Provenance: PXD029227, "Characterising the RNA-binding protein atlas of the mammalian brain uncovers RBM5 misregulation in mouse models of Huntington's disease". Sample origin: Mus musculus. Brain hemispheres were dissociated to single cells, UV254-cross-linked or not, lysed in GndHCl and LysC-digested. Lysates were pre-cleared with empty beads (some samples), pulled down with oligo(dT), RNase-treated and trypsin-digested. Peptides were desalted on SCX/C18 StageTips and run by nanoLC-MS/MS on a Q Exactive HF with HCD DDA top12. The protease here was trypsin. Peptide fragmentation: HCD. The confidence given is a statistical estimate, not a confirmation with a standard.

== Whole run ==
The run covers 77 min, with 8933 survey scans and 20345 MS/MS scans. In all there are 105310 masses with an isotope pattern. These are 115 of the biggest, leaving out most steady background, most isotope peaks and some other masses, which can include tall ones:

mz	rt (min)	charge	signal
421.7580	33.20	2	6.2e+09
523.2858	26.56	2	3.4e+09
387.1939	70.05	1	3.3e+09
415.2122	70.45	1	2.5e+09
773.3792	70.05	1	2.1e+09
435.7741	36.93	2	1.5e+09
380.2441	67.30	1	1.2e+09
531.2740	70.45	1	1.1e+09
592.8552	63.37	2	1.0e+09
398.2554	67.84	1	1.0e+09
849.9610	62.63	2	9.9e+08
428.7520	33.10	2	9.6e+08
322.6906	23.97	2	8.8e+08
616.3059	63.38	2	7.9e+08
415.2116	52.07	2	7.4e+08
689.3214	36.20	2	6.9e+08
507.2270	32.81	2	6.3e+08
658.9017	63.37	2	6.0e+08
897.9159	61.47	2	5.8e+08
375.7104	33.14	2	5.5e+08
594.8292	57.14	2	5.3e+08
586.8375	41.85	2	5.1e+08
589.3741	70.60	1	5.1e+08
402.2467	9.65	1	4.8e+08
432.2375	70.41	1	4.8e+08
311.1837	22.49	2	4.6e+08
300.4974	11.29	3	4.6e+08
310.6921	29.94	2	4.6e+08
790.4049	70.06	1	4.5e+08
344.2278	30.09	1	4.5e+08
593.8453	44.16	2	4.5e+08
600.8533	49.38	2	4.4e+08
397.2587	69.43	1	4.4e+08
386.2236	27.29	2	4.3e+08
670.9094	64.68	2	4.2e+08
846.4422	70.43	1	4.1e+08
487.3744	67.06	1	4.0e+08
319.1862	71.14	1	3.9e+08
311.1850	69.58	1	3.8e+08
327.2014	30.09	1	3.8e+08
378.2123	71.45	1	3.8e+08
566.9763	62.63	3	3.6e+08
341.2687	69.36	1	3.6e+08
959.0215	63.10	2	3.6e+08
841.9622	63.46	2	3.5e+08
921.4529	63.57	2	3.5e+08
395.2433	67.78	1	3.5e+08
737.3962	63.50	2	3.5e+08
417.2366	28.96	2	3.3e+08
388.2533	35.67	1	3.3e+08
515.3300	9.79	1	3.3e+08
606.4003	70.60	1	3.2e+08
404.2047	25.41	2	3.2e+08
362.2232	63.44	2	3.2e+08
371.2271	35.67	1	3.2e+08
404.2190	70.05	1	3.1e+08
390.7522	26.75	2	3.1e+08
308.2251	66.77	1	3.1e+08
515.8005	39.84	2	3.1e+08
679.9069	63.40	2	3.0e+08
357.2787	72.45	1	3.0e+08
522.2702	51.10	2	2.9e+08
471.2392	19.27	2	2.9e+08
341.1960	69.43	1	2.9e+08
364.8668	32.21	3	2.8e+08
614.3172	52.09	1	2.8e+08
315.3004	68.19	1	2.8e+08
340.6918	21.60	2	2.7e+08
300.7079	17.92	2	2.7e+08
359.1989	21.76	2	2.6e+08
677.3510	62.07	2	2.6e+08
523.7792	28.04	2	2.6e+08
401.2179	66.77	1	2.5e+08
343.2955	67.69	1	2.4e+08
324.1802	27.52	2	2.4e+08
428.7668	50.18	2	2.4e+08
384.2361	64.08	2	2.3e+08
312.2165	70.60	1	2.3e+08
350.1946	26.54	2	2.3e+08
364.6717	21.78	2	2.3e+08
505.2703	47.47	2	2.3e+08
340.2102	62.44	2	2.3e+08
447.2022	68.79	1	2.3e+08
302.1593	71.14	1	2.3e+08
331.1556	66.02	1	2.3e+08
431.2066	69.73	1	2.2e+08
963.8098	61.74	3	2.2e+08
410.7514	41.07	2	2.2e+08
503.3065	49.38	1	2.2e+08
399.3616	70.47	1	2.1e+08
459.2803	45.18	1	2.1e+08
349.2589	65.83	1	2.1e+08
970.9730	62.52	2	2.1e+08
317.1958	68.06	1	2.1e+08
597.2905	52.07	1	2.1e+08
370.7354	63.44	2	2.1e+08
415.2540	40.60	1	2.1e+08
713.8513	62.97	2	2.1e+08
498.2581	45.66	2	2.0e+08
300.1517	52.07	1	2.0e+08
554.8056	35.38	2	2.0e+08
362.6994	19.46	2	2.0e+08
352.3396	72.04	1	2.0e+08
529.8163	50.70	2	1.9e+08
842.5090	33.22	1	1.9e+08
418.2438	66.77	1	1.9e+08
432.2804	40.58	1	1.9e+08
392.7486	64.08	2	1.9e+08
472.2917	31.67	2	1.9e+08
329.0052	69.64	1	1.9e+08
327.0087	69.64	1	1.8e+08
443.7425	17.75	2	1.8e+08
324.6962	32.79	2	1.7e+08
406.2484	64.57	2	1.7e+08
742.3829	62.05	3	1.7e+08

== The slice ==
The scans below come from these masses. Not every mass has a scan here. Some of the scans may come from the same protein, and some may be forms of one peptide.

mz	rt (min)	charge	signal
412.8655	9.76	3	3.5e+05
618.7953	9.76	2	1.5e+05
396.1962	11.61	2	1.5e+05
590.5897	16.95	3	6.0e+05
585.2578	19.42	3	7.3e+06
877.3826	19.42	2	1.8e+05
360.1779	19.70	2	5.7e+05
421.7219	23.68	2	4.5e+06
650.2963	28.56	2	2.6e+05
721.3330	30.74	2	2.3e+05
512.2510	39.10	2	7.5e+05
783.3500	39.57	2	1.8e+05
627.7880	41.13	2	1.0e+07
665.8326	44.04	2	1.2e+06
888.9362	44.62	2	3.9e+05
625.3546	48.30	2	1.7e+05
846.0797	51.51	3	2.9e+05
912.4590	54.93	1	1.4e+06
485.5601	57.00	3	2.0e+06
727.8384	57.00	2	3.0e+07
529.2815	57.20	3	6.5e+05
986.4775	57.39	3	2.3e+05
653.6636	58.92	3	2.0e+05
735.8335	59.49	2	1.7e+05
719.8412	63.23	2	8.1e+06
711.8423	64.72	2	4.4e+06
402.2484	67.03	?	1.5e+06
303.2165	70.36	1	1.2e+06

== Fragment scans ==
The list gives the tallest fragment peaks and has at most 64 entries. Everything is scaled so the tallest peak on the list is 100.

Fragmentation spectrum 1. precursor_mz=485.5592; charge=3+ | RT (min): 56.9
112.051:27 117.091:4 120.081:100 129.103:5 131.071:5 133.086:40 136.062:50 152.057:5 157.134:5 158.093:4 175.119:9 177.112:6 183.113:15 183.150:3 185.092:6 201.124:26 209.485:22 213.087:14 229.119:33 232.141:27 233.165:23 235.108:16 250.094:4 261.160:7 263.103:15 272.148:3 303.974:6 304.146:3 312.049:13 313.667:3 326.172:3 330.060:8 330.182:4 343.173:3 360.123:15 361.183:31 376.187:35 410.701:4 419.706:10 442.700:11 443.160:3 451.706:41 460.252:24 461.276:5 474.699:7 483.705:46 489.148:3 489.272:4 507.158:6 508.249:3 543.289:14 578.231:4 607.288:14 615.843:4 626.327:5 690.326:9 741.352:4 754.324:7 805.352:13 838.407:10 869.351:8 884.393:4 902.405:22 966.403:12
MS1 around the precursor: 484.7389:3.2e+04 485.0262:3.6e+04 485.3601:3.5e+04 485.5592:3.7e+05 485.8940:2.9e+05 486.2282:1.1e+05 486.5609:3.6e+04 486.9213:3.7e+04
Peak assignments: y1 at 175.119 | y2 at 232.141 | y3 at 361.183 | y4 at 460.252 | y5 at 607.288 | y5 2+ at 304.146 | y6 at 754.324 | y7 at 869.351 | y8 at 966.403 | y8 2+ at 483.705 | b2 at 229.119 | b3 at 376.187 | b4 at 489.272 | y1-NH3 at 158.093 | y3-H2O at 343.173 | y5-CH4SO at 543.289 | y5-CH4SO 2+ at 272.148 | y6-CH4SO at 690.326 | y7-CH4SO at 805.352 | y8-CH4SO at 902.405 | y8-CH4SO 2+ at 451.706 | y8-H2O 2+ at 474.699 | a2 at 201.124 | a4 at 461.276 | internal PD-CO at 185.092 | internal PD at 213.087 | internal FL-CO at 233.165 | internal DF-CO at 235.108 | internal FL at 261.160 | internal DF at 263.103 | internal LPD at 326.172 | internal PDM(ox) at 360.123 | internal PDM(ox)M(ox) at 507.158 | F immonium at 120.081
Candidate: LDFLPDM(ox)M(ox)VEGR
Certainty: 99%
Source protein: CUGBP, Elav-like family member 2 (Celf2, A0AAA9WVX7)

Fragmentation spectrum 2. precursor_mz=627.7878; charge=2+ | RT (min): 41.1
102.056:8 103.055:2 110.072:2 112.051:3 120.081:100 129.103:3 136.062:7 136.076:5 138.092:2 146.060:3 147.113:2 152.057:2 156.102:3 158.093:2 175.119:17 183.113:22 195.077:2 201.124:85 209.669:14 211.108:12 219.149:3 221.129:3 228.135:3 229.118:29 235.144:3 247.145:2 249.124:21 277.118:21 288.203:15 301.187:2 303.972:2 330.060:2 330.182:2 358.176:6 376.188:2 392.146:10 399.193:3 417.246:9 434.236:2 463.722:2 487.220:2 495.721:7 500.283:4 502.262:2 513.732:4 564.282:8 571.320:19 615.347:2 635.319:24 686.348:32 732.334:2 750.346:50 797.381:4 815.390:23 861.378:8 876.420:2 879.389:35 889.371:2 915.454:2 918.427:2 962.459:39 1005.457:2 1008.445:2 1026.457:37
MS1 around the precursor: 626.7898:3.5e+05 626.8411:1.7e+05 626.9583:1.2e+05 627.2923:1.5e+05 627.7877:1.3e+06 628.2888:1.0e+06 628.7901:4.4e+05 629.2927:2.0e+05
Peak assignments: y1 at 175.119 | y2 at 288.203 | y3 at 417.246 | y4 at 564.282 | y5 at 635.319 | y6 at 750.346 | y7 at 879.389 | y8 at 1026.457 | y8 2+ at 513.732 | b2 at 229.118 | b3 at 376.188 | y1-NH3 at 158.093 | y4-CH4SO at 500.283 | y5-CH4SO at 571.320 | y6-CH4SO at 686.348 | y6-H2O at 732.334 | y7-CH4SO at 815.390 | y7-H2O at 861.378 | y8-CH4SO at 962.459 | y8-H2O at 1008.445 | b2-H2O at 211.108 | b3-H2O at 358.176 | b4-H2O at 487.220 | a1 at 102.056 | a2 at 201.124 | internal VF-CO at 219.149 | internal VF at 247.145 | internal FE-CO at 249.124 | internal FE at 277.118 | internal FED at 392.146 | F immonium at 120.081
Candidate: EVFEDAM(ox)EIR
Certainty: 99%
Source protein: Nucleolin (Ncl, P09405)

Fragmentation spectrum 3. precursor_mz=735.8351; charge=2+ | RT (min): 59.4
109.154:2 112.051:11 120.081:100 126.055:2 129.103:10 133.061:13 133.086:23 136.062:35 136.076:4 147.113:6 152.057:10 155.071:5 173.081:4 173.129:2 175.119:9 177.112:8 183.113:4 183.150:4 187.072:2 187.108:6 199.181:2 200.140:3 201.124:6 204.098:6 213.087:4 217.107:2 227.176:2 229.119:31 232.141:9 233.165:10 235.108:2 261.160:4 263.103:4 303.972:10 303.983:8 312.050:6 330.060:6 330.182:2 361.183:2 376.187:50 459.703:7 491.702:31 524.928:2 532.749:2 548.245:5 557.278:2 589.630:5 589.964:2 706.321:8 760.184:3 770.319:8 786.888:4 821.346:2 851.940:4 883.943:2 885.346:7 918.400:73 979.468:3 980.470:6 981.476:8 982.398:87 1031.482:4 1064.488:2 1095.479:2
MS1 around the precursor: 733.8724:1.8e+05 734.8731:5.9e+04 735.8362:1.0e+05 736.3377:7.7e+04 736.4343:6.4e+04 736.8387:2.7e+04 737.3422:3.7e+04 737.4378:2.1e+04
Relative to scan 1, this peptide measures about 16.00 Da heavier. The peaks in common include scan 1's b2, b3, y1, y2 and y3. Moved by the same mass, divided by the ion's charge: scan 1's y6 to 770.319, y7 to 885.346, y8 to 982.398, y8 2+ to 491.702.
Peak assignments: y1 at 175.119 | y2 at 232.141 | y3 at 361.183 | y6 at 770.319 | y7 at 885.346 | y8 at 982.398 | y8 2+ at 491.702 | y9 at 1095.479 | y9 2+ at 548.245 | b2 at 229.119 | b3 at 376.187 | y6-CH4SO at 706.321 | y7-CH4SO at 821.346 | y8-CH4SO at 918.400 | y8-CH4SO 2+ at 459.703 | y9-CH4SO at 1031.482 | a2 at 201.124 | internal EG at 187.072 | internal PD at 213.087 | internal FL-CO at 233.165 | internal DF-CO at 235.108 | internal FL at 261.160 | internal DF at 263.103 | F immonium at 120.081
Candidate: LDFLPDM(ox)M(diox)VEGR
Certainty: 90%
Source protein: CUGBP, Elav-like family member 2 (Celf2, A0AAA9WVX7)

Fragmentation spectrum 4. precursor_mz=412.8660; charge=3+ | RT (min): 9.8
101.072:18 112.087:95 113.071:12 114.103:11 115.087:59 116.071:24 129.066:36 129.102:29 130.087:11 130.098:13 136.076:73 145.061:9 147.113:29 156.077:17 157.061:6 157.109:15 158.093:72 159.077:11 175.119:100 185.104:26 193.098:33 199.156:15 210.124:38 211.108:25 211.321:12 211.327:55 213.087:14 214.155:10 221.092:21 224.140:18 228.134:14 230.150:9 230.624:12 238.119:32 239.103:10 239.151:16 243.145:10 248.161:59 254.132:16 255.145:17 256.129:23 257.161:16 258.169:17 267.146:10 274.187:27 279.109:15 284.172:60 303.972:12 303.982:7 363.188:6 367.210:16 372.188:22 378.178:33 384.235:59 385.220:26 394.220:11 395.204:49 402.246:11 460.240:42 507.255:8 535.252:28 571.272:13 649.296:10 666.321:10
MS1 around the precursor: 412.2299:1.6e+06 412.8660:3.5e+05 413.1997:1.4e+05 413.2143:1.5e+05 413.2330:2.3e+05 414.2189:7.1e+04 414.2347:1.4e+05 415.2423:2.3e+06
Peak assignments: y1 at 147.113 | y2 at 248.161 | y3 at 363.188 | y4 at 460.240 | y4 2+ at 230.624 | b4 at 372.188 | b5 at 535.252 | b6 at 649.296 | y1-H2O at 129.102 | y1-NH3 at 130.087 | y2-H2O at 230.150 | y2-NH3 2+ at 116.071 | y5-NH3 at 571.272 | a5 at 507.255 | Q immonium at 101.072 | Y immonium at 136.076
Candidate: KADGYNQPDTK
Certainty: 99%
Source protein: Heterogeneous nuclear ribonucleoprotein Q (Syncrip, Q7TMK9)

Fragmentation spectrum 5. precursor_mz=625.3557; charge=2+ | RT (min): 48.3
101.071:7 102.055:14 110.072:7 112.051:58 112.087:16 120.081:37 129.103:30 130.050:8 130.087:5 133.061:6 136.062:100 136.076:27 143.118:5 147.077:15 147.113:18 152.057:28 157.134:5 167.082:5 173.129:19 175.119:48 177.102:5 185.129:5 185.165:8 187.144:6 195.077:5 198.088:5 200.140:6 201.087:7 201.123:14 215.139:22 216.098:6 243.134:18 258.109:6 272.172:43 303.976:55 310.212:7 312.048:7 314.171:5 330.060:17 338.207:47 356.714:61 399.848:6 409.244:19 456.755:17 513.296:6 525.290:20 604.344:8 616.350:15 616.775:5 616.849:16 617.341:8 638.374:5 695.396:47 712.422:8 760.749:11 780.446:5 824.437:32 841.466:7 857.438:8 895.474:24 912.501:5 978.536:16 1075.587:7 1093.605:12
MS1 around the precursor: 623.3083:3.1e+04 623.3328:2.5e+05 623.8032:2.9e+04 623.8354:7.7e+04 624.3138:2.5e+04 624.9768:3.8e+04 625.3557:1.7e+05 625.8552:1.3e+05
Peak assignments: y1 at 175.119 | y2 at 272.172 | y6 at 712.422 | y6 2+ at 356.714 | y7 at 841.466 | y8 at 912.501 | y8 2+ at 456.755 | y9 2+ at 513.296 | b3 at 338.207 | b4 at 409.244 | b9 at 978.536 | b10 at 1075.587 | y4-NH3 at 525.290 | y5-NH3 at 638.374 | y6-NH3 at 695.396 | y7-NH3 at 824.437 | y8-NH3 at 895.474 | a3 at 310.212 | prec-H2O 2+ at 616.350 | internal LA-CO at 157.134 | internal LA at 185.129 | internal AE at 201.087 | internal AEG at 258.109 | internal LAE at 314.171 | Q immonium at 101.071 | E immonium at 102.055 | R-NH3 immonium at 112.087 | prec-H2O 2+ isotope at 616.849
Candidate: (pyro)-QLLAEGINRPR
Certainty: 99%
Source protein: DNA topoisomerase 3-beta-1 (Top3b, Q9Z321)

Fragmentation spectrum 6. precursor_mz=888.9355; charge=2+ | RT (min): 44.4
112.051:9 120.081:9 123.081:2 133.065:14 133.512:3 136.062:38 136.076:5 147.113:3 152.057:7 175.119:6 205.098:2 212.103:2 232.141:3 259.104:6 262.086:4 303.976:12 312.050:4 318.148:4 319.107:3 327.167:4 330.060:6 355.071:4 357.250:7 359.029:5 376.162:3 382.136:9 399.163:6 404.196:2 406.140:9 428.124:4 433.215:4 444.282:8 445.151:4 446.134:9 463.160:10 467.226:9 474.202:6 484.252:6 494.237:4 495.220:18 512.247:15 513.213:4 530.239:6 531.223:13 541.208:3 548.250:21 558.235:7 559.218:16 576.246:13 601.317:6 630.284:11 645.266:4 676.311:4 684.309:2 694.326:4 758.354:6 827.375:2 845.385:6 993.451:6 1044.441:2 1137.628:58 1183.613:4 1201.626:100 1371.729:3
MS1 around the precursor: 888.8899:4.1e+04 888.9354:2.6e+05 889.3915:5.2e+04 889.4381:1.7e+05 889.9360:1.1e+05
Peak assignments: y1 at 147.113 | y3 at 357.250 | y4 at 444.282 | y11 at 1201.626 | y11 2+ at 601.317 | y13 at 1371.729 | b3 at 259.104 | b4 at 406.140 | b5 at 463.160 | b6 at 576.246 | y11-CH4SO at 1137.628 | y11-H2O at 1183.613 | b5-CH4SO at 399.163 | b5-H2O at 445.151 | b5-NH3 at 446.134 | b6-CH4SO at 512.247 | b6-H2O at 558.235 | b6-NH3 at 559.218 | a6 at 548.250 | internal M(ox)GI at 318.148 | internal GNM(ox) at 319.107 | internal PGTM(ox)NQ at 645.266
Candidate: SGNM(ox)GIPGTM(ox)NQISPLK
Certainty: 90%
Source protein: Cytoplasmic polyadenylation element-binding protein 2 (Cpeb2, Q812E0)

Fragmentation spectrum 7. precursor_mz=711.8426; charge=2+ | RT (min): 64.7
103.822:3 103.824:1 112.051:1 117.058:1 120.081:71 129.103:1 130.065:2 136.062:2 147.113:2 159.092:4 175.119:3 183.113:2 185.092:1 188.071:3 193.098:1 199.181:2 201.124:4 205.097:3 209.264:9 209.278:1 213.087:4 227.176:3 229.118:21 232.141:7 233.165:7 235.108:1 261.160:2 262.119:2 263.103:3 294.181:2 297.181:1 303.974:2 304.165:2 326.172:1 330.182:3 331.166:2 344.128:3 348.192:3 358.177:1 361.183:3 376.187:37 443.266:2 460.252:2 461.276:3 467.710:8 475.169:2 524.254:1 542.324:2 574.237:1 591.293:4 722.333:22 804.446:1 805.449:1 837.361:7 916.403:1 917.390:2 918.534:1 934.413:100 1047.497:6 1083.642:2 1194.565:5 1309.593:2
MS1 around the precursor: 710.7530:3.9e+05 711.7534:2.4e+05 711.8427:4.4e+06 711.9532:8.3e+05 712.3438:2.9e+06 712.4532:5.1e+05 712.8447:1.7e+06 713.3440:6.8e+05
Against scan 1, the neutral mass is about 31.99 Da lighter. Recurring here: scan 1's b2, b3, y1, y2, y3 and y4. Shifted by that mass, divided by the ion's charge: that scan's y6 to 722.333, y7 to 837.361, y8 to 934.413, y8 2+ to 467.710.
Peak assignments: y1 at 175.119 | y2 at 232.141 | y3 at 361.183 | y4 at 460.252 | y5 at 591.293 | y6 at 722.333 | y7 at 837.361 | y8 at 934.413 | y8 2+ at 467.710 | y9 at 1047.497 | y9 2+ at 524.254 | y10 at 1194.565 | y11 at 1309.593 | b2 at 229.118 | b3 at 376.187 | y8-H2O at 916.403 | y8-NH3 at 917.390 | b3-H2O at 358.177 | a2 at 201.124 | a3 at 348.192 | internal PD-CO at 185.092 | internal PD at 213.087 | internal FL-CO at 233.165 | internal DF-CO at 235.108 | internal FL at 261.160 | internal DF at 263.103 | internal LPD at 326.172 | internal PDM at 344.128 | internal PDMM at 475.169 | internal PDMMV at 574.237 | F immonium at 120.081
Candidate: LDFLPDMMVEGR
Certainty: 99%
Source protein: CUGBP, Elav-like family member 2 (Celf2, A0AAA9WVX7)

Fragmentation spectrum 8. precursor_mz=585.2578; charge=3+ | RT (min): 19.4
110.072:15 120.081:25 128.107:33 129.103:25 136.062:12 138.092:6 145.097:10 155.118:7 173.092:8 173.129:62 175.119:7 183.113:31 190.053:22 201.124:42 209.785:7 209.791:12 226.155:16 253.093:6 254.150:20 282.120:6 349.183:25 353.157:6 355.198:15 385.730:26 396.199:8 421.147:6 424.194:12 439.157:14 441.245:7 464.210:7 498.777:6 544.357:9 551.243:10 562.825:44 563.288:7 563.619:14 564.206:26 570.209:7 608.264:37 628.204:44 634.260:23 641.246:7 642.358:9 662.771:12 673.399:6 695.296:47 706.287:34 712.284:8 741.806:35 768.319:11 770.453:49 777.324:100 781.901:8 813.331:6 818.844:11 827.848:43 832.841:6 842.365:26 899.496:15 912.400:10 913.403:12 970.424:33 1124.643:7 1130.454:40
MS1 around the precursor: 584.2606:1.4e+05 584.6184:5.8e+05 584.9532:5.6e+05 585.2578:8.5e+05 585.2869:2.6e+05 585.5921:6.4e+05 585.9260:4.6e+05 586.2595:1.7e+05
Peak assignments: y1 at 175.119 | y3 at 349.183 | y4 at 464.210 | y5 at 551.243 | y6 at 608.264 | y7 at 695.296 | y8 at 842.365 | y9 at 913.403 | y10 at 970.424 | y11 at 1130.454 | y12 2+ at 634.260 | y13 2+ at 662.771 | y14 2+ at 706.287 | y15 2+ at 741.806 | y16 2+ at 777.324 | y17 2+ at 827.848 | b2 at 201.124 | b10 at 912.400 | y16-H2O 2+ at 768.319 | y17-H2O 2+ at 818.844 | b2-H2O at 183.113 | b3-H2O at 254.150 | a2 at 173.129 | internal TA-CO at 145.097 | internal TA at 173.092 | internal SGH at 282.120 | internal ASGH at 353.157 | H immonium at 110.072 | F immonium at 120.081
Candidate: VTAASGHC(cam)GAFSGSDSSR
Certainty: 99%
Source protein: Constitutive coactivator of PPAR-gamma-like protein 1 (FAM120A, Q6A0A9)

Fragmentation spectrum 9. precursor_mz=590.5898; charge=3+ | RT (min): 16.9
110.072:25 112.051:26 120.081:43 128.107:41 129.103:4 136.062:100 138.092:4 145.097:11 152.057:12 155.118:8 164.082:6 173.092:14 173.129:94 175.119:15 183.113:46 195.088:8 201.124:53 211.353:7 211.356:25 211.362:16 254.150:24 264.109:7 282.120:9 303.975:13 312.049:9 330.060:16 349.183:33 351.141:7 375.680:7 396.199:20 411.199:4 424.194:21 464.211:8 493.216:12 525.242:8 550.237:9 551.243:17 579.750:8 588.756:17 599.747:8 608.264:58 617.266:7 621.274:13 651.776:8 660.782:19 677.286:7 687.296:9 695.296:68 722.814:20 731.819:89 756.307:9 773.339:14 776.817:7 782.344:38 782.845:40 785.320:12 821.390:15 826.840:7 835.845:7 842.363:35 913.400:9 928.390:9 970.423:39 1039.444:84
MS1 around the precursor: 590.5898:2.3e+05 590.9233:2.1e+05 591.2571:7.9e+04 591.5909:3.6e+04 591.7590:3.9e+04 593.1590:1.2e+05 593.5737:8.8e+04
Relative to scan 8, this peptide measures about 16.00 Da heavier. The peaks in common include that scan's y3, y4, y5, y6, y7, y8, y9 and y10. Moved by the same mass, divided by the ion's charge: scan 8's b10 to 928.390, y16 2+ to 785.320, y17 2+ to 835.845.
Peak assignments: y1 at 175.119 | y3 at 349.183 | y4 at 464.211 | y5 at 551.243 | y6 at 608.264 | y7 at 695.296 | y8 at 842.363 | y9 at 913.400 | y10 at 970.423 | y16 2+ at 785.320 | y17 2+ at 835.845 | b2 at 201.124 | b10 at 928.390 | y7-H2O at 677.286 | y17-H2O 2+ at 826.840 | b2-H2O at 183.113 | b3-H2O at 254.150 | a2 at 173.129 | internal TA-CO at 145.097 | internal TA at 173.092 | H immonium at 110.072 | F immonium at 120.081
Candidate: VTAASGH(ox)C(cam)GAFSGSDSSR
Certainty: 70%
Source protein: Constitutive coactivator of PPAR-gamma-like protein 1 (FAM120A, Q6A0A9), if the peptide is right

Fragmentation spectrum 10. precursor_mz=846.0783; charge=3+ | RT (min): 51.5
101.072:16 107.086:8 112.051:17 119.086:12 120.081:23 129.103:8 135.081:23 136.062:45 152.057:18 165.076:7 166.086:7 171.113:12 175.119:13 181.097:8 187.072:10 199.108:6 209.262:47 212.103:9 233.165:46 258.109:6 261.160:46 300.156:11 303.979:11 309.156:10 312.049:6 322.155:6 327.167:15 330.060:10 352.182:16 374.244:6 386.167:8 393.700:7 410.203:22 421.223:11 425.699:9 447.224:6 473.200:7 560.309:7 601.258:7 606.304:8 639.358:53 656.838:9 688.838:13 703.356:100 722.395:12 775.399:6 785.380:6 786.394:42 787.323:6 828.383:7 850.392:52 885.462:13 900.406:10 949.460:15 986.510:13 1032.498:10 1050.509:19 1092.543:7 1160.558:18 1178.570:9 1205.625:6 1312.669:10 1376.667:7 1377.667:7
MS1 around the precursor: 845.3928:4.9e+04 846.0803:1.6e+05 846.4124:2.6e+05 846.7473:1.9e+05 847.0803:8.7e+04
Peak assignments: y1 at 175.119 | y2 at 322.155 | y3 at 421.223 | y5 at 606.304 | y6 at 703.356 | y6 2+ at 352.182 | y7 at 850.392 | y7 2+ at 425.699 | y8 at 949.460 | y9 at 1050.509 | y10 at 1178.570 | y12 at 1376.667 | y12 2+ at 688.838 | b2 at 261.160 | b3 at 374.244 | b5 at 560.309 | b7 at 775.399 | b10 at 1032.498 | b11 at 1160.558 | y6-CH4SO at 639.358 | y7-CH4SO at 786.394 | y7-CH4SO 2+ at 393.700 | y8-CH4SO at 885.462 | y9-CH4SO at 986.510 | y12-CH4SO at 1312.669 | y12-CH4SO 2+ at 656.838 | a2 at 233.165 | internal IG at 171.113 | internal PT-H2O at 181.097 | internal GE at 187.072 | internal PT at 199.108 | internal EQ at 258.109 | internal IGE at 300.156 | internal QPT-H2O at 309.156 | internal QPT at 327.167 | internal QAGE at 386.167 | Q immonium at 101.072 | F immonium at 120.081 | y12 isotope at 1377.667
Candidate: FIIGESQAGEQPTQTVM(ox)PGQVM(ox)R
Certainty: 99%
Source protein: Gephyrin (Gphn, Q8BUV3)

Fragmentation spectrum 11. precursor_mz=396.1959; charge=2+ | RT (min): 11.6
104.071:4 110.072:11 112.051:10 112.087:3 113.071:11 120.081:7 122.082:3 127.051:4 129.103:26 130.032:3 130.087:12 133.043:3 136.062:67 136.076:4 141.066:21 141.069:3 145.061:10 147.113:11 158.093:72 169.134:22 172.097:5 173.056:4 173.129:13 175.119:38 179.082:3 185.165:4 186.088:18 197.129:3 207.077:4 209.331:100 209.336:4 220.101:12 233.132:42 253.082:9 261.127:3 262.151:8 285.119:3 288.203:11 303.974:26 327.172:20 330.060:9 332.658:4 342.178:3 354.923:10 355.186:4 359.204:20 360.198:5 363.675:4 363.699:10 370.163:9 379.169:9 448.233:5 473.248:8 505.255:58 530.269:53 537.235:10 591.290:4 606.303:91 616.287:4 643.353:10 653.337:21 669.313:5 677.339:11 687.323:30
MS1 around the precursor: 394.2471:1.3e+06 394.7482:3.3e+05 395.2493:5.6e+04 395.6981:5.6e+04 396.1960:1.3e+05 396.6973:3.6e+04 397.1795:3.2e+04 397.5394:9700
Peak assignments: y1 at 175.119 | y2 at 288.203 | y3 at 448.233 | y4 at 505.255 | y5 at 606.303 | y6 at 677.339 | b2 at 186.088 | a2 at 158.093 | R-NH3 immonium at 112.087 | C(cam) immonium at 133.043
Candidate: NATGC(cam)LR
Certainty: 99%
Source protein: Catenin delta-2 (Ctnnd2, O35927) (or a close relative)

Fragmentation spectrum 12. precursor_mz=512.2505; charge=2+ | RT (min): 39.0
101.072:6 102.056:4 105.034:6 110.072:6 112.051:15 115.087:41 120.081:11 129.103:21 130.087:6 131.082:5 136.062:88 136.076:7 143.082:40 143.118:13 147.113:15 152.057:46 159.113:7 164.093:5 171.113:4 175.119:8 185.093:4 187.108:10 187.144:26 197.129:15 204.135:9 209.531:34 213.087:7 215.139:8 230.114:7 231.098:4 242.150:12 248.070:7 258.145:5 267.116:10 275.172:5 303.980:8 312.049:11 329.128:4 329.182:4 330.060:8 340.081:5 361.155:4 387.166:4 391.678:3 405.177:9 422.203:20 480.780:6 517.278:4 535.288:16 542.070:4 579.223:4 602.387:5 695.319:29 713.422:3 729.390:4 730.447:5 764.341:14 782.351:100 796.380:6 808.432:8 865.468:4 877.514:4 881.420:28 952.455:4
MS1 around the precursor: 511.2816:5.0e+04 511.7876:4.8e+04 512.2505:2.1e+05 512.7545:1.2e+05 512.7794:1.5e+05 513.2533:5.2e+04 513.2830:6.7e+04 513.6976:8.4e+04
Peak assignments: y1 at 147.113 | y2 at 204.135 | y3 at 422.203 | y4 at 535.288 | y5 at 695.319 | y6 at 782.351 | y6 2+ at 391.678 | y7 at 881.420 | y8 at 952.455 | b2 at 143.082 | b3 at 242.150 | b4 at 329.182 | y1-H2O at 129.103 | y1-NH3 at 130.087 | y2-NH3 at 187.108 | y3-NH3 at 405.177 | y4-H2O at 517.278 | y6-H2O at 764.341 | a2 at 115.087 | internal AV-CO at 143.118 | internal AV at 171.113 | internal SC(cam) at 248.070 | internal AVS at 258.145 | internal SC(cam)L at 361.155 | internal SC(cam)LW(diox) at 579.223
Candidate: AAVSC(cam)LW(diox)GK
Certainty: 90%
Source protein: Hemoglobin subunit beta-1 (Hbb-b1, P02088) (or a close relative)

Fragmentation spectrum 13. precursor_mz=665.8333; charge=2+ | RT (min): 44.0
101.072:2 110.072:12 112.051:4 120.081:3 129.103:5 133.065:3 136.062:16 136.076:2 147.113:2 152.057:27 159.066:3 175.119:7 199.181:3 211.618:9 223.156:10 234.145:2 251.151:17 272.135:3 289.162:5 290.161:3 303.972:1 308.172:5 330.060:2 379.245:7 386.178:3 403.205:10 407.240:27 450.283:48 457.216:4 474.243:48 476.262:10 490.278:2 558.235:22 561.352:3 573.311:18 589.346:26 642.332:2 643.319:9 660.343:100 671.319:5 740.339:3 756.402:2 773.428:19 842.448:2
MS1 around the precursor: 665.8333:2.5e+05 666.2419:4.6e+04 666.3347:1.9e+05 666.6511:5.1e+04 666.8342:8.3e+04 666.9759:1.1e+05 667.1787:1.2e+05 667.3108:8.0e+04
Peak assignments: y1 at 175.119 | y2 at 289.162 | y3 at 403.205 | y4 at 474.243 | y5 at 573.311 | y6 at 660.343 | y7 at 773.428 | b2 at 251.151 | b3 at 308.172 | b4 at 407.240 | b5 at 558.235 | b6 at 671.319 | y2-NH3 at 272.135 | y3-NH3 at 386.178 | y4-NH3 at 457.216 | y6-H2O at 642.332 | y6-NH3 at 643.319 | y7-NH3 at 756.402 | b3-H2O at 290.161 | b7-H2O at 740.339 | a2 at 223.156 | a4 at 379.245 | H immonium at 110.072
Candidate: HIGVC(triox)ISVANNR
Certainty: 45%
Runners-up: HLGVC(triox)ISVANNR [45%]
I/L variants: identical fragment masses.
Source protein: Heterogeneous nuclear ribonucleoprotein Q (Syncrip, Q7TMK9)

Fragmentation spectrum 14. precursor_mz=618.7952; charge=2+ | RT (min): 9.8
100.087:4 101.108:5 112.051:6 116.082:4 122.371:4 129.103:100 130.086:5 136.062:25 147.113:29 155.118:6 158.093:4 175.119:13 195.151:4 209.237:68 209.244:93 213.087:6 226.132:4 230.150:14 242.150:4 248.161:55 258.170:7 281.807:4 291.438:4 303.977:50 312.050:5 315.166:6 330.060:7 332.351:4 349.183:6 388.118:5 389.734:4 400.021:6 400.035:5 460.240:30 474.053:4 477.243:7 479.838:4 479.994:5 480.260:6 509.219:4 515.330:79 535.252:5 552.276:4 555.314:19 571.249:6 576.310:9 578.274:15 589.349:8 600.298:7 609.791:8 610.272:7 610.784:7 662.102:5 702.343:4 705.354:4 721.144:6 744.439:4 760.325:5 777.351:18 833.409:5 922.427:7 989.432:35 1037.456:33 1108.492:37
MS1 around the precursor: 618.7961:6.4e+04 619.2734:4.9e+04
The same neutral mass as scan 4, at another charge and at about the same time. Shared peaks include scan 4's b5, y1, y2 and y4.
Peak assignments: y1 at 147.113 | y2 at 248.161 | y4 at 460.240 | y6 at 702.343 | y8 at 922.427 | y9 at 1037.456 | y10 at 1108.492 | b3 at 315.166 | b5 at 535.252 | b7 at 777.351 | b9 at 989.432 | y1-H2O at 129.103 | y1-NH3 at 130.086 | y2-H2O at 230.150 | b7-NH3 at 760.325 | a1 at 101.108 | prec-H2O 2+ at 609.791
Candidate: KADGYNQPDTK
Certainty: 99%
Source protein: Heterogeneous nuclear ribonucleoprotein Q (Syncrip, Q7TMK9)
Probable second peptide in the scan: QEM(ox)QEVQSSR [z=2] - y1 at 175.119 | y3 at 349.183 | y4 at 477.243 | y5 at 576.310 | y6 at 705.354 | y7 at 833.409

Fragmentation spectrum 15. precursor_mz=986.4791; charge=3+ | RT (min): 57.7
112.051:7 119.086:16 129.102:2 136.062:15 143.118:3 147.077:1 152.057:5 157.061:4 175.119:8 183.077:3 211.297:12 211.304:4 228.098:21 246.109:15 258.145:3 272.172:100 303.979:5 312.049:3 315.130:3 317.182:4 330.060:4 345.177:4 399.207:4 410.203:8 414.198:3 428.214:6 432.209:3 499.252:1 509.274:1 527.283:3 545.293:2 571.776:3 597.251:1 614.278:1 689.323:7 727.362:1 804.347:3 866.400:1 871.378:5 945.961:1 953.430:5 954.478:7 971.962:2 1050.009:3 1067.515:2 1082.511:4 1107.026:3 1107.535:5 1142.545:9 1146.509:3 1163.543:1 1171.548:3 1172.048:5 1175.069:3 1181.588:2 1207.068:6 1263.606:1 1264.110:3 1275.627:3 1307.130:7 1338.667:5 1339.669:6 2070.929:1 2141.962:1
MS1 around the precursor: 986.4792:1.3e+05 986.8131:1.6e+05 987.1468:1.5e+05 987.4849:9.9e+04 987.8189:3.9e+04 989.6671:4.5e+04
Peak assignments: y1 at 175.119 | y2 at 272.172 | y7 at 689.323 | y8 at 804.347 | y11 at 1142.545 | y11 2+ at 571.776 | y13 at 1338.667 | y18 2+ at 971.962 | y20 2+ at 1050.009 | y21 2+ at 1107.026 | y22 2+ at 1171.548 | y24 2+ at 1263.606 | y25 2+ at 1307.130 | b3 at 246.109 | b4 at 345.177 | b5 at 432.209 | b6 at 545.293 | b2-H2O at 157.061 | b3-H2O at 228.098 | b5-H2O at 414.198 | b6-H2O at 527.283 | b8-H2O at 727.362 | a2 at 147.077 | a4 at 317.182 | internal EK at 258.145 | internal AEN at 315.130 | internal LAEN at 428.214 | y21 2+ isotope at 1107.535 | y22 2+ isotope at 1172.048 | y24 2+ isotope at 1264.110 | y13 isotope at 1339.669
Candidate: SSAVSLAENGVM(ox)AEEKPVPQLN(deam)GSTGDPR
Certainty: 98%
Source protein: Constitutive coactivator of PPAR-gamma-like protein 1 (FAM120A, Q6A0A9)

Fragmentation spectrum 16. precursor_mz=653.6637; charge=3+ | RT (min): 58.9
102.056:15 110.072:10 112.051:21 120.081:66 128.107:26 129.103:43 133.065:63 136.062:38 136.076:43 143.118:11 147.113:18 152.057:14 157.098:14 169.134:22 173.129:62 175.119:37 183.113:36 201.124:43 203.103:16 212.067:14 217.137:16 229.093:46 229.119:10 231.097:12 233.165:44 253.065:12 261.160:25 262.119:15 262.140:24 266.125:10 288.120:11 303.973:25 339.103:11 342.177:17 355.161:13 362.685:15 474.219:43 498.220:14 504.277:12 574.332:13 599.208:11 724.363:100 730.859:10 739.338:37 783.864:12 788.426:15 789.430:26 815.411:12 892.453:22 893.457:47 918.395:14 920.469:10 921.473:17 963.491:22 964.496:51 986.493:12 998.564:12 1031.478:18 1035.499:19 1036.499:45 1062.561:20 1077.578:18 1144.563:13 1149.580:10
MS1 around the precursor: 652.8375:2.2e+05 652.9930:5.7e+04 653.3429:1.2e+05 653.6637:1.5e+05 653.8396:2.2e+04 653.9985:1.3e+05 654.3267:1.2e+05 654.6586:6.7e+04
Peak assignments: -
Candidate: none found

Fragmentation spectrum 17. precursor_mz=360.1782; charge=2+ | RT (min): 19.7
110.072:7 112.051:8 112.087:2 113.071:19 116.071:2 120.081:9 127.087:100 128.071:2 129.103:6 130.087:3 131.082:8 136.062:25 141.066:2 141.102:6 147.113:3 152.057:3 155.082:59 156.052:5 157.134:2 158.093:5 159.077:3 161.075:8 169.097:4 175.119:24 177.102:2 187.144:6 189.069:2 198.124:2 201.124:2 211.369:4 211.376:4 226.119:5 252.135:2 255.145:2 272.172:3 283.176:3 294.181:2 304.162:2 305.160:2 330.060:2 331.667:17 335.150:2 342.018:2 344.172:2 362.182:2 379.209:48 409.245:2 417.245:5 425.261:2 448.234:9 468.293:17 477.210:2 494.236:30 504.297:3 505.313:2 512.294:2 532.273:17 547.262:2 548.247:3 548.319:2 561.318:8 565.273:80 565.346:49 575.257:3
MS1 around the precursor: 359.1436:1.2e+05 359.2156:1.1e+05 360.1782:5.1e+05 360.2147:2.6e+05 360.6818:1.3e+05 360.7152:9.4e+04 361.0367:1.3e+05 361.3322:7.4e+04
Peak assignments: y1 at 175.119 | y3 at 379.209 | y4 at 494.236 | y5 at 565.273 | y6 2+ at 331.667 | b2 at 155.082 | b3 at 226.119 | y1-NH3 at 158.093 | y2-NH3 at 305.160 | y3-NH3 at 362.182 | y4-NH3 at 477.210 | y5-NH3 at 548.247 | a2 at 127.087 | a3 at 198.124 | internal PA-CO at 141.102 | internal PA at 169.097 | R-NH3 immonium at 112.087 | F immonium at 120.081
Candidate: GPAN(deam)GFR
Certainty: 99%
Source protein: Caprin-1 (Caprin1, Q60865)

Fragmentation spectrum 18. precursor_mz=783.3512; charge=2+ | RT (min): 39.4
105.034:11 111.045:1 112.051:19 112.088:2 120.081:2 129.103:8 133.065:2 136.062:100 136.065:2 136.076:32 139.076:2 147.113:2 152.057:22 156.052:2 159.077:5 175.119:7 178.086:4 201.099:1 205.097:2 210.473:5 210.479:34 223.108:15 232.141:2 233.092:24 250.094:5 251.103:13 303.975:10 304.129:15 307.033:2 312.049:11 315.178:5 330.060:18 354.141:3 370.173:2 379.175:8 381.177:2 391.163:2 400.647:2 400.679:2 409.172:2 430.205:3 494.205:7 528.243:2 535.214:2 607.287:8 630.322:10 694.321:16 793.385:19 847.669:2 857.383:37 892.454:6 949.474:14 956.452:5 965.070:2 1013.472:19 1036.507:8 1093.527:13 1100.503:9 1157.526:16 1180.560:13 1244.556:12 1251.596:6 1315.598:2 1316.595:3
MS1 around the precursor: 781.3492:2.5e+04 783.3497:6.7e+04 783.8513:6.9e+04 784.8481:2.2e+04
Peak assignments: y1 at 175.119 | y2 at 232.141 | y3 at 379.175 | y4 at 494.205 | y5 at 607.287 | y6 at 694.321 | y7 at 857.383 | y8 at 956.452 | y9 at 1013.472 | y10 at 1100.503 | y11 at 1157.526 | y12 at 1244.556 | y13 at 1315.598 | b2 at 251.103 | b4 at 409.172 | y3-CH4SO at 315.178 | y4-CH4SO at 430.205 | y6-CH4SO at 630.322 | y7-CH4SO at 793.385 | y8-CH4SO at 892.454 | y9-CH4SO at 949.474 | y10-CH4SO at 1036.507 | y11-CH4SO at 1093.527 | y12-CH4SO at 1180.560 | y13-CH4SO at 1251.596 | b2-H2O at 233.092 | b3-H2O at 304.129 | b4-H2O at 391.163 | b6-H2O at 535.214 | a2 at 223.108 | a4 at 381.177 | R-NH3 immonium at 112.088 | Y immonium at 136.076 | y13 isotope at 1316.595
Candidate: YSASGSGVYSLDM(ox)GR
Certainty: 99%
Source protein: SURP and G-patch domain-containing protein 2 (Sugp2, Q8CH09)

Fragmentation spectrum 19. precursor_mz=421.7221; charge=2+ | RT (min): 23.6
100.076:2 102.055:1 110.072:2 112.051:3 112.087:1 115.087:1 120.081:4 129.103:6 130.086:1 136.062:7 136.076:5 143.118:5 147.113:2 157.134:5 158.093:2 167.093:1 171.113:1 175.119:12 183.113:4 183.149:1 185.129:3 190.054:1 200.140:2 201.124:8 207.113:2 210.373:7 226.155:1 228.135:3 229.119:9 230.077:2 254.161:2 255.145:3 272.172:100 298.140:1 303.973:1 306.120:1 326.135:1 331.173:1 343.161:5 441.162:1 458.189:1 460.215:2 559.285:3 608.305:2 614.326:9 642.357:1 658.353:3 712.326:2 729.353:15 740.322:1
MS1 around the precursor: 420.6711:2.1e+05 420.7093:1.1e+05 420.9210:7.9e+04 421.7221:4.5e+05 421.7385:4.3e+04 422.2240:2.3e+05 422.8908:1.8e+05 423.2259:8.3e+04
Peak assignments: y1 at 175.119 | y2 at 272.172 | y5 at 614.326 | y6 at 729.353 | b2 at 229.119 | b3 at 343.161 | y1-NH3 at 158.093 | y2-H2O at 254.161 | y2-NH3 at 255.145 | y6-NH3 at 712.326 | b3-NH3 at 326.135 | a2 at 201.124 | internal NL-CO at 200.140 | internal NL at 228.135 | internal DN at 230.077 | internal DNLD at 458.189 | R-NH3 immonium at 112.087
Candidate: IDNLDPR
Certainty: 98%
Source protein: Constitutive coactivator of PPAR-gamma-like protein 1 (FAM120A, Q6A0A9)

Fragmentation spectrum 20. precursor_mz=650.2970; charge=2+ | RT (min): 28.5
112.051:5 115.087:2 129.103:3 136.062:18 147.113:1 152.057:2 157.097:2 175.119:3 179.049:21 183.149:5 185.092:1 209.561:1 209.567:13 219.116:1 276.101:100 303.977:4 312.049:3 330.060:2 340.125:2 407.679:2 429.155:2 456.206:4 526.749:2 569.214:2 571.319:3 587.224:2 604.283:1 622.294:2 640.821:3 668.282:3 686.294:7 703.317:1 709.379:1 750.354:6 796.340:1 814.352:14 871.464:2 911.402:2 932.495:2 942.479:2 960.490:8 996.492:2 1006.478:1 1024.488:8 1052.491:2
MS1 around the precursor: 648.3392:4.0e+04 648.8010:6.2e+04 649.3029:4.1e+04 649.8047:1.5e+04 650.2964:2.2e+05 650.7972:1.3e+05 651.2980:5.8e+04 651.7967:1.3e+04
Peak assignments: y1 at 179.049 | y2 at 276.101 | b4 at 429.155 | b6 at 587.224 | b7 at 686.294 | b8 at 814.352 | b8 2+ at 407.679 | b9 at 911.402 | b9 2+ at 456.206 | b10 at 1024.488 | b6-H2O at 569.214 | b7-CH4SO at 622.294 | b7-H2O at 668.282 | b8-CH4SO at 750.354 | b8-H2O at 796.340 | b10-CH4SO at 960.490 | b10-H2O at 1006.478 | a10 at 996.492
Candidate: GSHM(ox)GTVQPIPC(cam)
Certainty: 95%
Runners-up: GSH(ox)MGTVQPIPC(cam) [5%]
Positional isomers that this scan does not fully resolve.
Source protein: Constitutive coactivator of PPAR-gamma-like protein 1 (FAM120A, Q6A0A9)

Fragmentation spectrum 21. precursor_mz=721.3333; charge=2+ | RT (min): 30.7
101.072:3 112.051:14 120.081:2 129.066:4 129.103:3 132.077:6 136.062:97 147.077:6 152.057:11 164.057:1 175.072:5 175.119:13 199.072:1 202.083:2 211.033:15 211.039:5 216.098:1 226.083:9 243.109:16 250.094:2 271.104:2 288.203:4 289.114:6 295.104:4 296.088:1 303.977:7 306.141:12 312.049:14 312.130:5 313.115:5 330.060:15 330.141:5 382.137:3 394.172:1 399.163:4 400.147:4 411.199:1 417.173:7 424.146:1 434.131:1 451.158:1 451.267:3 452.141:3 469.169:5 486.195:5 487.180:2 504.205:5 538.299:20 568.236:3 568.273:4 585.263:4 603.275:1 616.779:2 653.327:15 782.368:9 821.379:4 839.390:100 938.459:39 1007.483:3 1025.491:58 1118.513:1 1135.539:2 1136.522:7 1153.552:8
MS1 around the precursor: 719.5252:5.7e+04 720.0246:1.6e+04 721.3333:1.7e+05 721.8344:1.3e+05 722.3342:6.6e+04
Peak assignments: y1 at 175.119 | y2 at 288.203 | y3 at 451.267 | y4 at 538.299 | y5 at 653.327 | y6 at 782.368 | y7 at 839.390 | y8 at 938.459 | y9 at 1025.491 | y10 at 1153.552 | b2 at 175.072 | b3 at 289.114 | b4 at 417.173 | b5 at 504.205 | b6 at 603.275 | y7-H2O at 821.379 | y9-H2O at 1007.483 | y10-H2O at 1135.539 | y10-NH3 at 1136.522 | y10-H2O 2+ at 568.273 | b3-H2O at 271.104 | b4-H2O at 399.163 | b4-NH3 at 400.147 | b5-H2O at 486.195 | b5-NH3 at 487.180 | b6-H2O at 585.263 | a2 at 147.077 | internal SN at 202.083 | internal QS at 216.098 | internal NQ at 243.109 | internal SNQ-H2O at 312.130 | internal SNQ at 330.141 | Q immonium at 101.072
Candidate: SSNQSVGEDSYLR
Certainty: 99%
Source protein: SURP and G-patch domain-containing protein 2 (Sugp2, Q8CH09)

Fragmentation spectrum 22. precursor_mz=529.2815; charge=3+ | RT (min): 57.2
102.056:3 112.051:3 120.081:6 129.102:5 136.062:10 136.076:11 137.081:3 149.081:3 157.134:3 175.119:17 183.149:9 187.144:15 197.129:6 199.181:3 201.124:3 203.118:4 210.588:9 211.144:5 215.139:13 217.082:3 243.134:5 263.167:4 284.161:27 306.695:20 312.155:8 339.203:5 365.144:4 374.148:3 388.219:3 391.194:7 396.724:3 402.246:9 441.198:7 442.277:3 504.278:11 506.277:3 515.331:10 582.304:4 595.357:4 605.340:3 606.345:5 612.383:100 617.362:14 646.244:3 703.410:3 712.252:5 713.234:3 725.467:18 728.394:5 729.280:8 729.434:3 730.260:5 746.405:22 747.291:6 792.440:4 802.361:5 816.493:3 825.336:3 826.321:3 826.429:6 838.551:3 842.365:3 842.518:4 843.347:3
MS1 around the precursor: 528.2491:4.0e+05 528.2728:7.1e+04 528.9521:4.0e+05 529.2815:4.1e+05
Peak assignments: y1 at 175.119 | y3 at 402.246 | y4 at 515.331 | y5 at 612.383 | y5 2+ at 306.695 | y6 at 725.467 | y7 at 838.551 | b2 at 217.082 | b6 at 646.244 | b7 at 747.291 | y5-NH3 at 595.357 | b7-H2O at 729.280 | b7-NH3 at 730.260 | b8-H2O at 842.365 | b8-NH3 at 843.347 | internal LP-CO at 183.149 | internal TL-CO at 187.144 | internal TL-H2O at 197.129 | internal LP at 211.144 | internal TL at 215.139 | internal PLQ at 339.203
Candidate: TDNNSNTLLPLQVR isolated at M+1
Certainty: 90%
Source protein: Cytoplasmic polyadenylation element-binding protein 2 (Cpeb2, Q812E0)

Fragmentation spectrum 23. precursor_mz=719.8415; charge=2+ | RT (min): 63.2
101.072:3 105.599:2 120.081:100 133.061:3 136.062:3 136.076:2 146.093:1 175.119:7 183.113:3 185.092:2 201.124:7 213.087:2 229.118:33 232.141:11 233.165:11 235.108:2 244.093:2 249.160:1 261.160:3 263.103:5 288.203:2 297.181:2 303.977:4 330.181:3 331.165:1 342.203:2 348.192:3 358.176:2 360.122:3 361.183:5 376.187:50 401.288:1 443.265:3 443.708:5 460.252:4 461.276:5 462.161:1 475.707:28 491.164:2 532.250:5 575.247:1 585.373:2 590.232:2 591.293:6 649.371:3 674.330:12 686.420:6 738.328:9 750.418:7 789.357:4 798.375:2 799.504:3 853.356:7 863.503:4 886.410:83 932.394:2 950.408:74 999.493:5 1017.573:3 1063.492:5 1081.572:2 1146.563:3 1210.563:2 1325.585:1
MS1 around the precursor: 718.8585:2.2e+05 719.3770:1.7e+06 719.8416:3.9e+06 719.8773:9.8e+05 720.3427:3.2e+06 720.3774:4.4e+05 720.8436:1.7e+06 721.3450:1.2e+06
Compared with scan 1, this peptide measures about 15.99 Da lighter. Recurring here: scan 1's b2, b3, y1, y2, y3 and y4. Shifted by that mass, divided by the ion's charge: scan 1's y5 to 591.293, y6 to 738.328, y7 to 853.356, y8 to 950.408, y8 2+ to 475.707.
Peak assignments: y1 at 175.119 | y2 at 232.141 | y3 at 361.183 | y4 at 460.252 | y5 at 591.293 | y6 at 738.328 | y7 at 853.356 | y8 at 950.408 | y8 2+ at 475.707 | y9 at 1063.492 | y9 2+ at 532.250 | y10 at 1210.563 | y11 at 1325.585 | b2 at 229.118 | b3 at 376.187 | y6-CH4SO at 674.330 | y7-CH4SO at 789.357 | y8-CH4SO at 886.410 | y8-H2O at 932.394 | y8-CH4SO 2+ at 443.708 | y9-CH4SO at 999.493 | y10-CH4SO at 1146.563 | b3-H2O at 358.176 | a2 at 201.124 | a3 at 348.192 | internal PD-CO at 185.092 | internal PD at 213.087 | internal FL-CO at 233.165 | internal DF-CO at 235.108 | internal FL at 261.160 | internal DF at 263.103 | internal PDM(ox) at 360.122 | internal PDM(ox)M at 491.164 | internal PDM(ox)MV at 590.232 | F immonium at 120.081
Candidate: LDFLPDM(ox)MVEGR
Certainty: 95%
Source protein: CUGBP, Elav-like family member 2 (Celf2, A0AAA9WVX7)

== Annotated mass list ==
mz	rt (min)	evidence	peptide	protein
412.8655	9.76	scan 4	KADGYNQPDTK	Syncrip
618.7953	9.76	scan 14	KADGYNQPDTK	Syncrip
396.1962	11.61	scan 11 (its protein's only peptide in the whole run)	NATGC(cam)LR	Ctnnd2 (or a close relative) (rests on one peptide)
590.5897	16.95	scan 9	VTAASGH(ox)C(cam)GAFSGSDSSR (uncertain)	FAM120A, if the peptide is right
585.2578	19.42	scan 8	VTAASGHC(cam)GAFSGSDSSR	FAM120A
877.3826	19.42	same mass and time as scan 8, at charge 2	VTAASGHC(cam)GAFSGSDSSR	FAM120A
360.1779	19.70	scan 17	GPAN(deam)GFR	Caprin1
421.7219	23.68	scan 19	IDNLDPR	FAM120A
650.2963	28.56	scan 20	GSHM(ox)GTVQPIPC(cam) (site uncertain)	FAM120A
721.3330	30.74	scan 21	SSNQSVGEDSYLR	Sugp2
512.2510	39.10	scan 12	AAVSC(cam)LW(diox)GK	Hbb-b1 (or a close relative)
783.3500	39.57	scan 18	YSASGSGVYSLDM(ox)GR	Sugp2
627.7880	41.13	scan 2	EVFEDAM(ox)EIR	Ncl
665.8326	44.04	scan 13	HIGVC(triox)ISVANNR (I or L uncertain)	Syncrip
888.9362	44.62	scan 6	SGNM(ox)GIPGTM(ox)NQISPLK	Cpeb2
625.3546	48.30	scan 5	(pyro)-QLLAEGINRPR	Top3b
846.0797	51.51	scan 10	FIIGESQAGEQPTQTVM(ox)PGQVM(ox)R	Gphn
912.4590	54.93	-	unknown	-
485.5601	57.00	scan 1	LDFLPDM(ox)M(ox)VEGR	Celf2
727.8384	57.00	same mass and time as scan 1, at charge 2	LDFLPDM(ox)M(ox)VEGR	Celf2
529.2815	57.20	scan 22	TDNNSNTLLPLQVR isolated at M+1	Cpeb2
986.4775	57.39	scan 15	SSAVSLAENGVM(ox)AEEKPVPQLN(deam)GSTGDPR	FAM120A
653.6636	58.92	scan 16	unknown	-
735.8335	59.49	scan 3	LDFLPDM(ox)M(diox)VEGR	Celf2
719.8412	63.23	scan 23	LDFLPDM(ox)MVEGR	Celf2
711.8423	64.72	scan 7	LDFLPDMMVEGR	Celf2
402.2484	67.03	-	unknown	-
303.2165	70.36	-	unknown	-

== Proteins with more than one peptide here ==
- Scans 4, 13 and 14: 2 peptides of Heterogeneous nuclear ribonucleoprotein Q (Syncrip, Q7TMK9). These scans cover residues 233-244 and 566-576 of its 623 residues.
- Scans 6 and 22: 2 peptides of Cytoplasmic polyadenylation element-binding protein 2 (Cpeb2, Q812E0). These scans cover residues 83-99 and 132-145 of its 521 residues.
- Scans 8, 15, 19 and 20: 4 peptides of Constitutive coactivator of PPAR-gamma-like protein 1 (FAM120A, Q6A0A9). These scans cover residues 518-529, 757-763, 910-927 and 1038-1066 of its 1112 residues. Scan 9 may belong here too.
- Scans 18 and 21: 2 peptides of SURP and G-patch domain-containing protein 2 (Sugp2, Q8CH09). These scans cover residues 60-74 and 89-101 of its 1067 residues.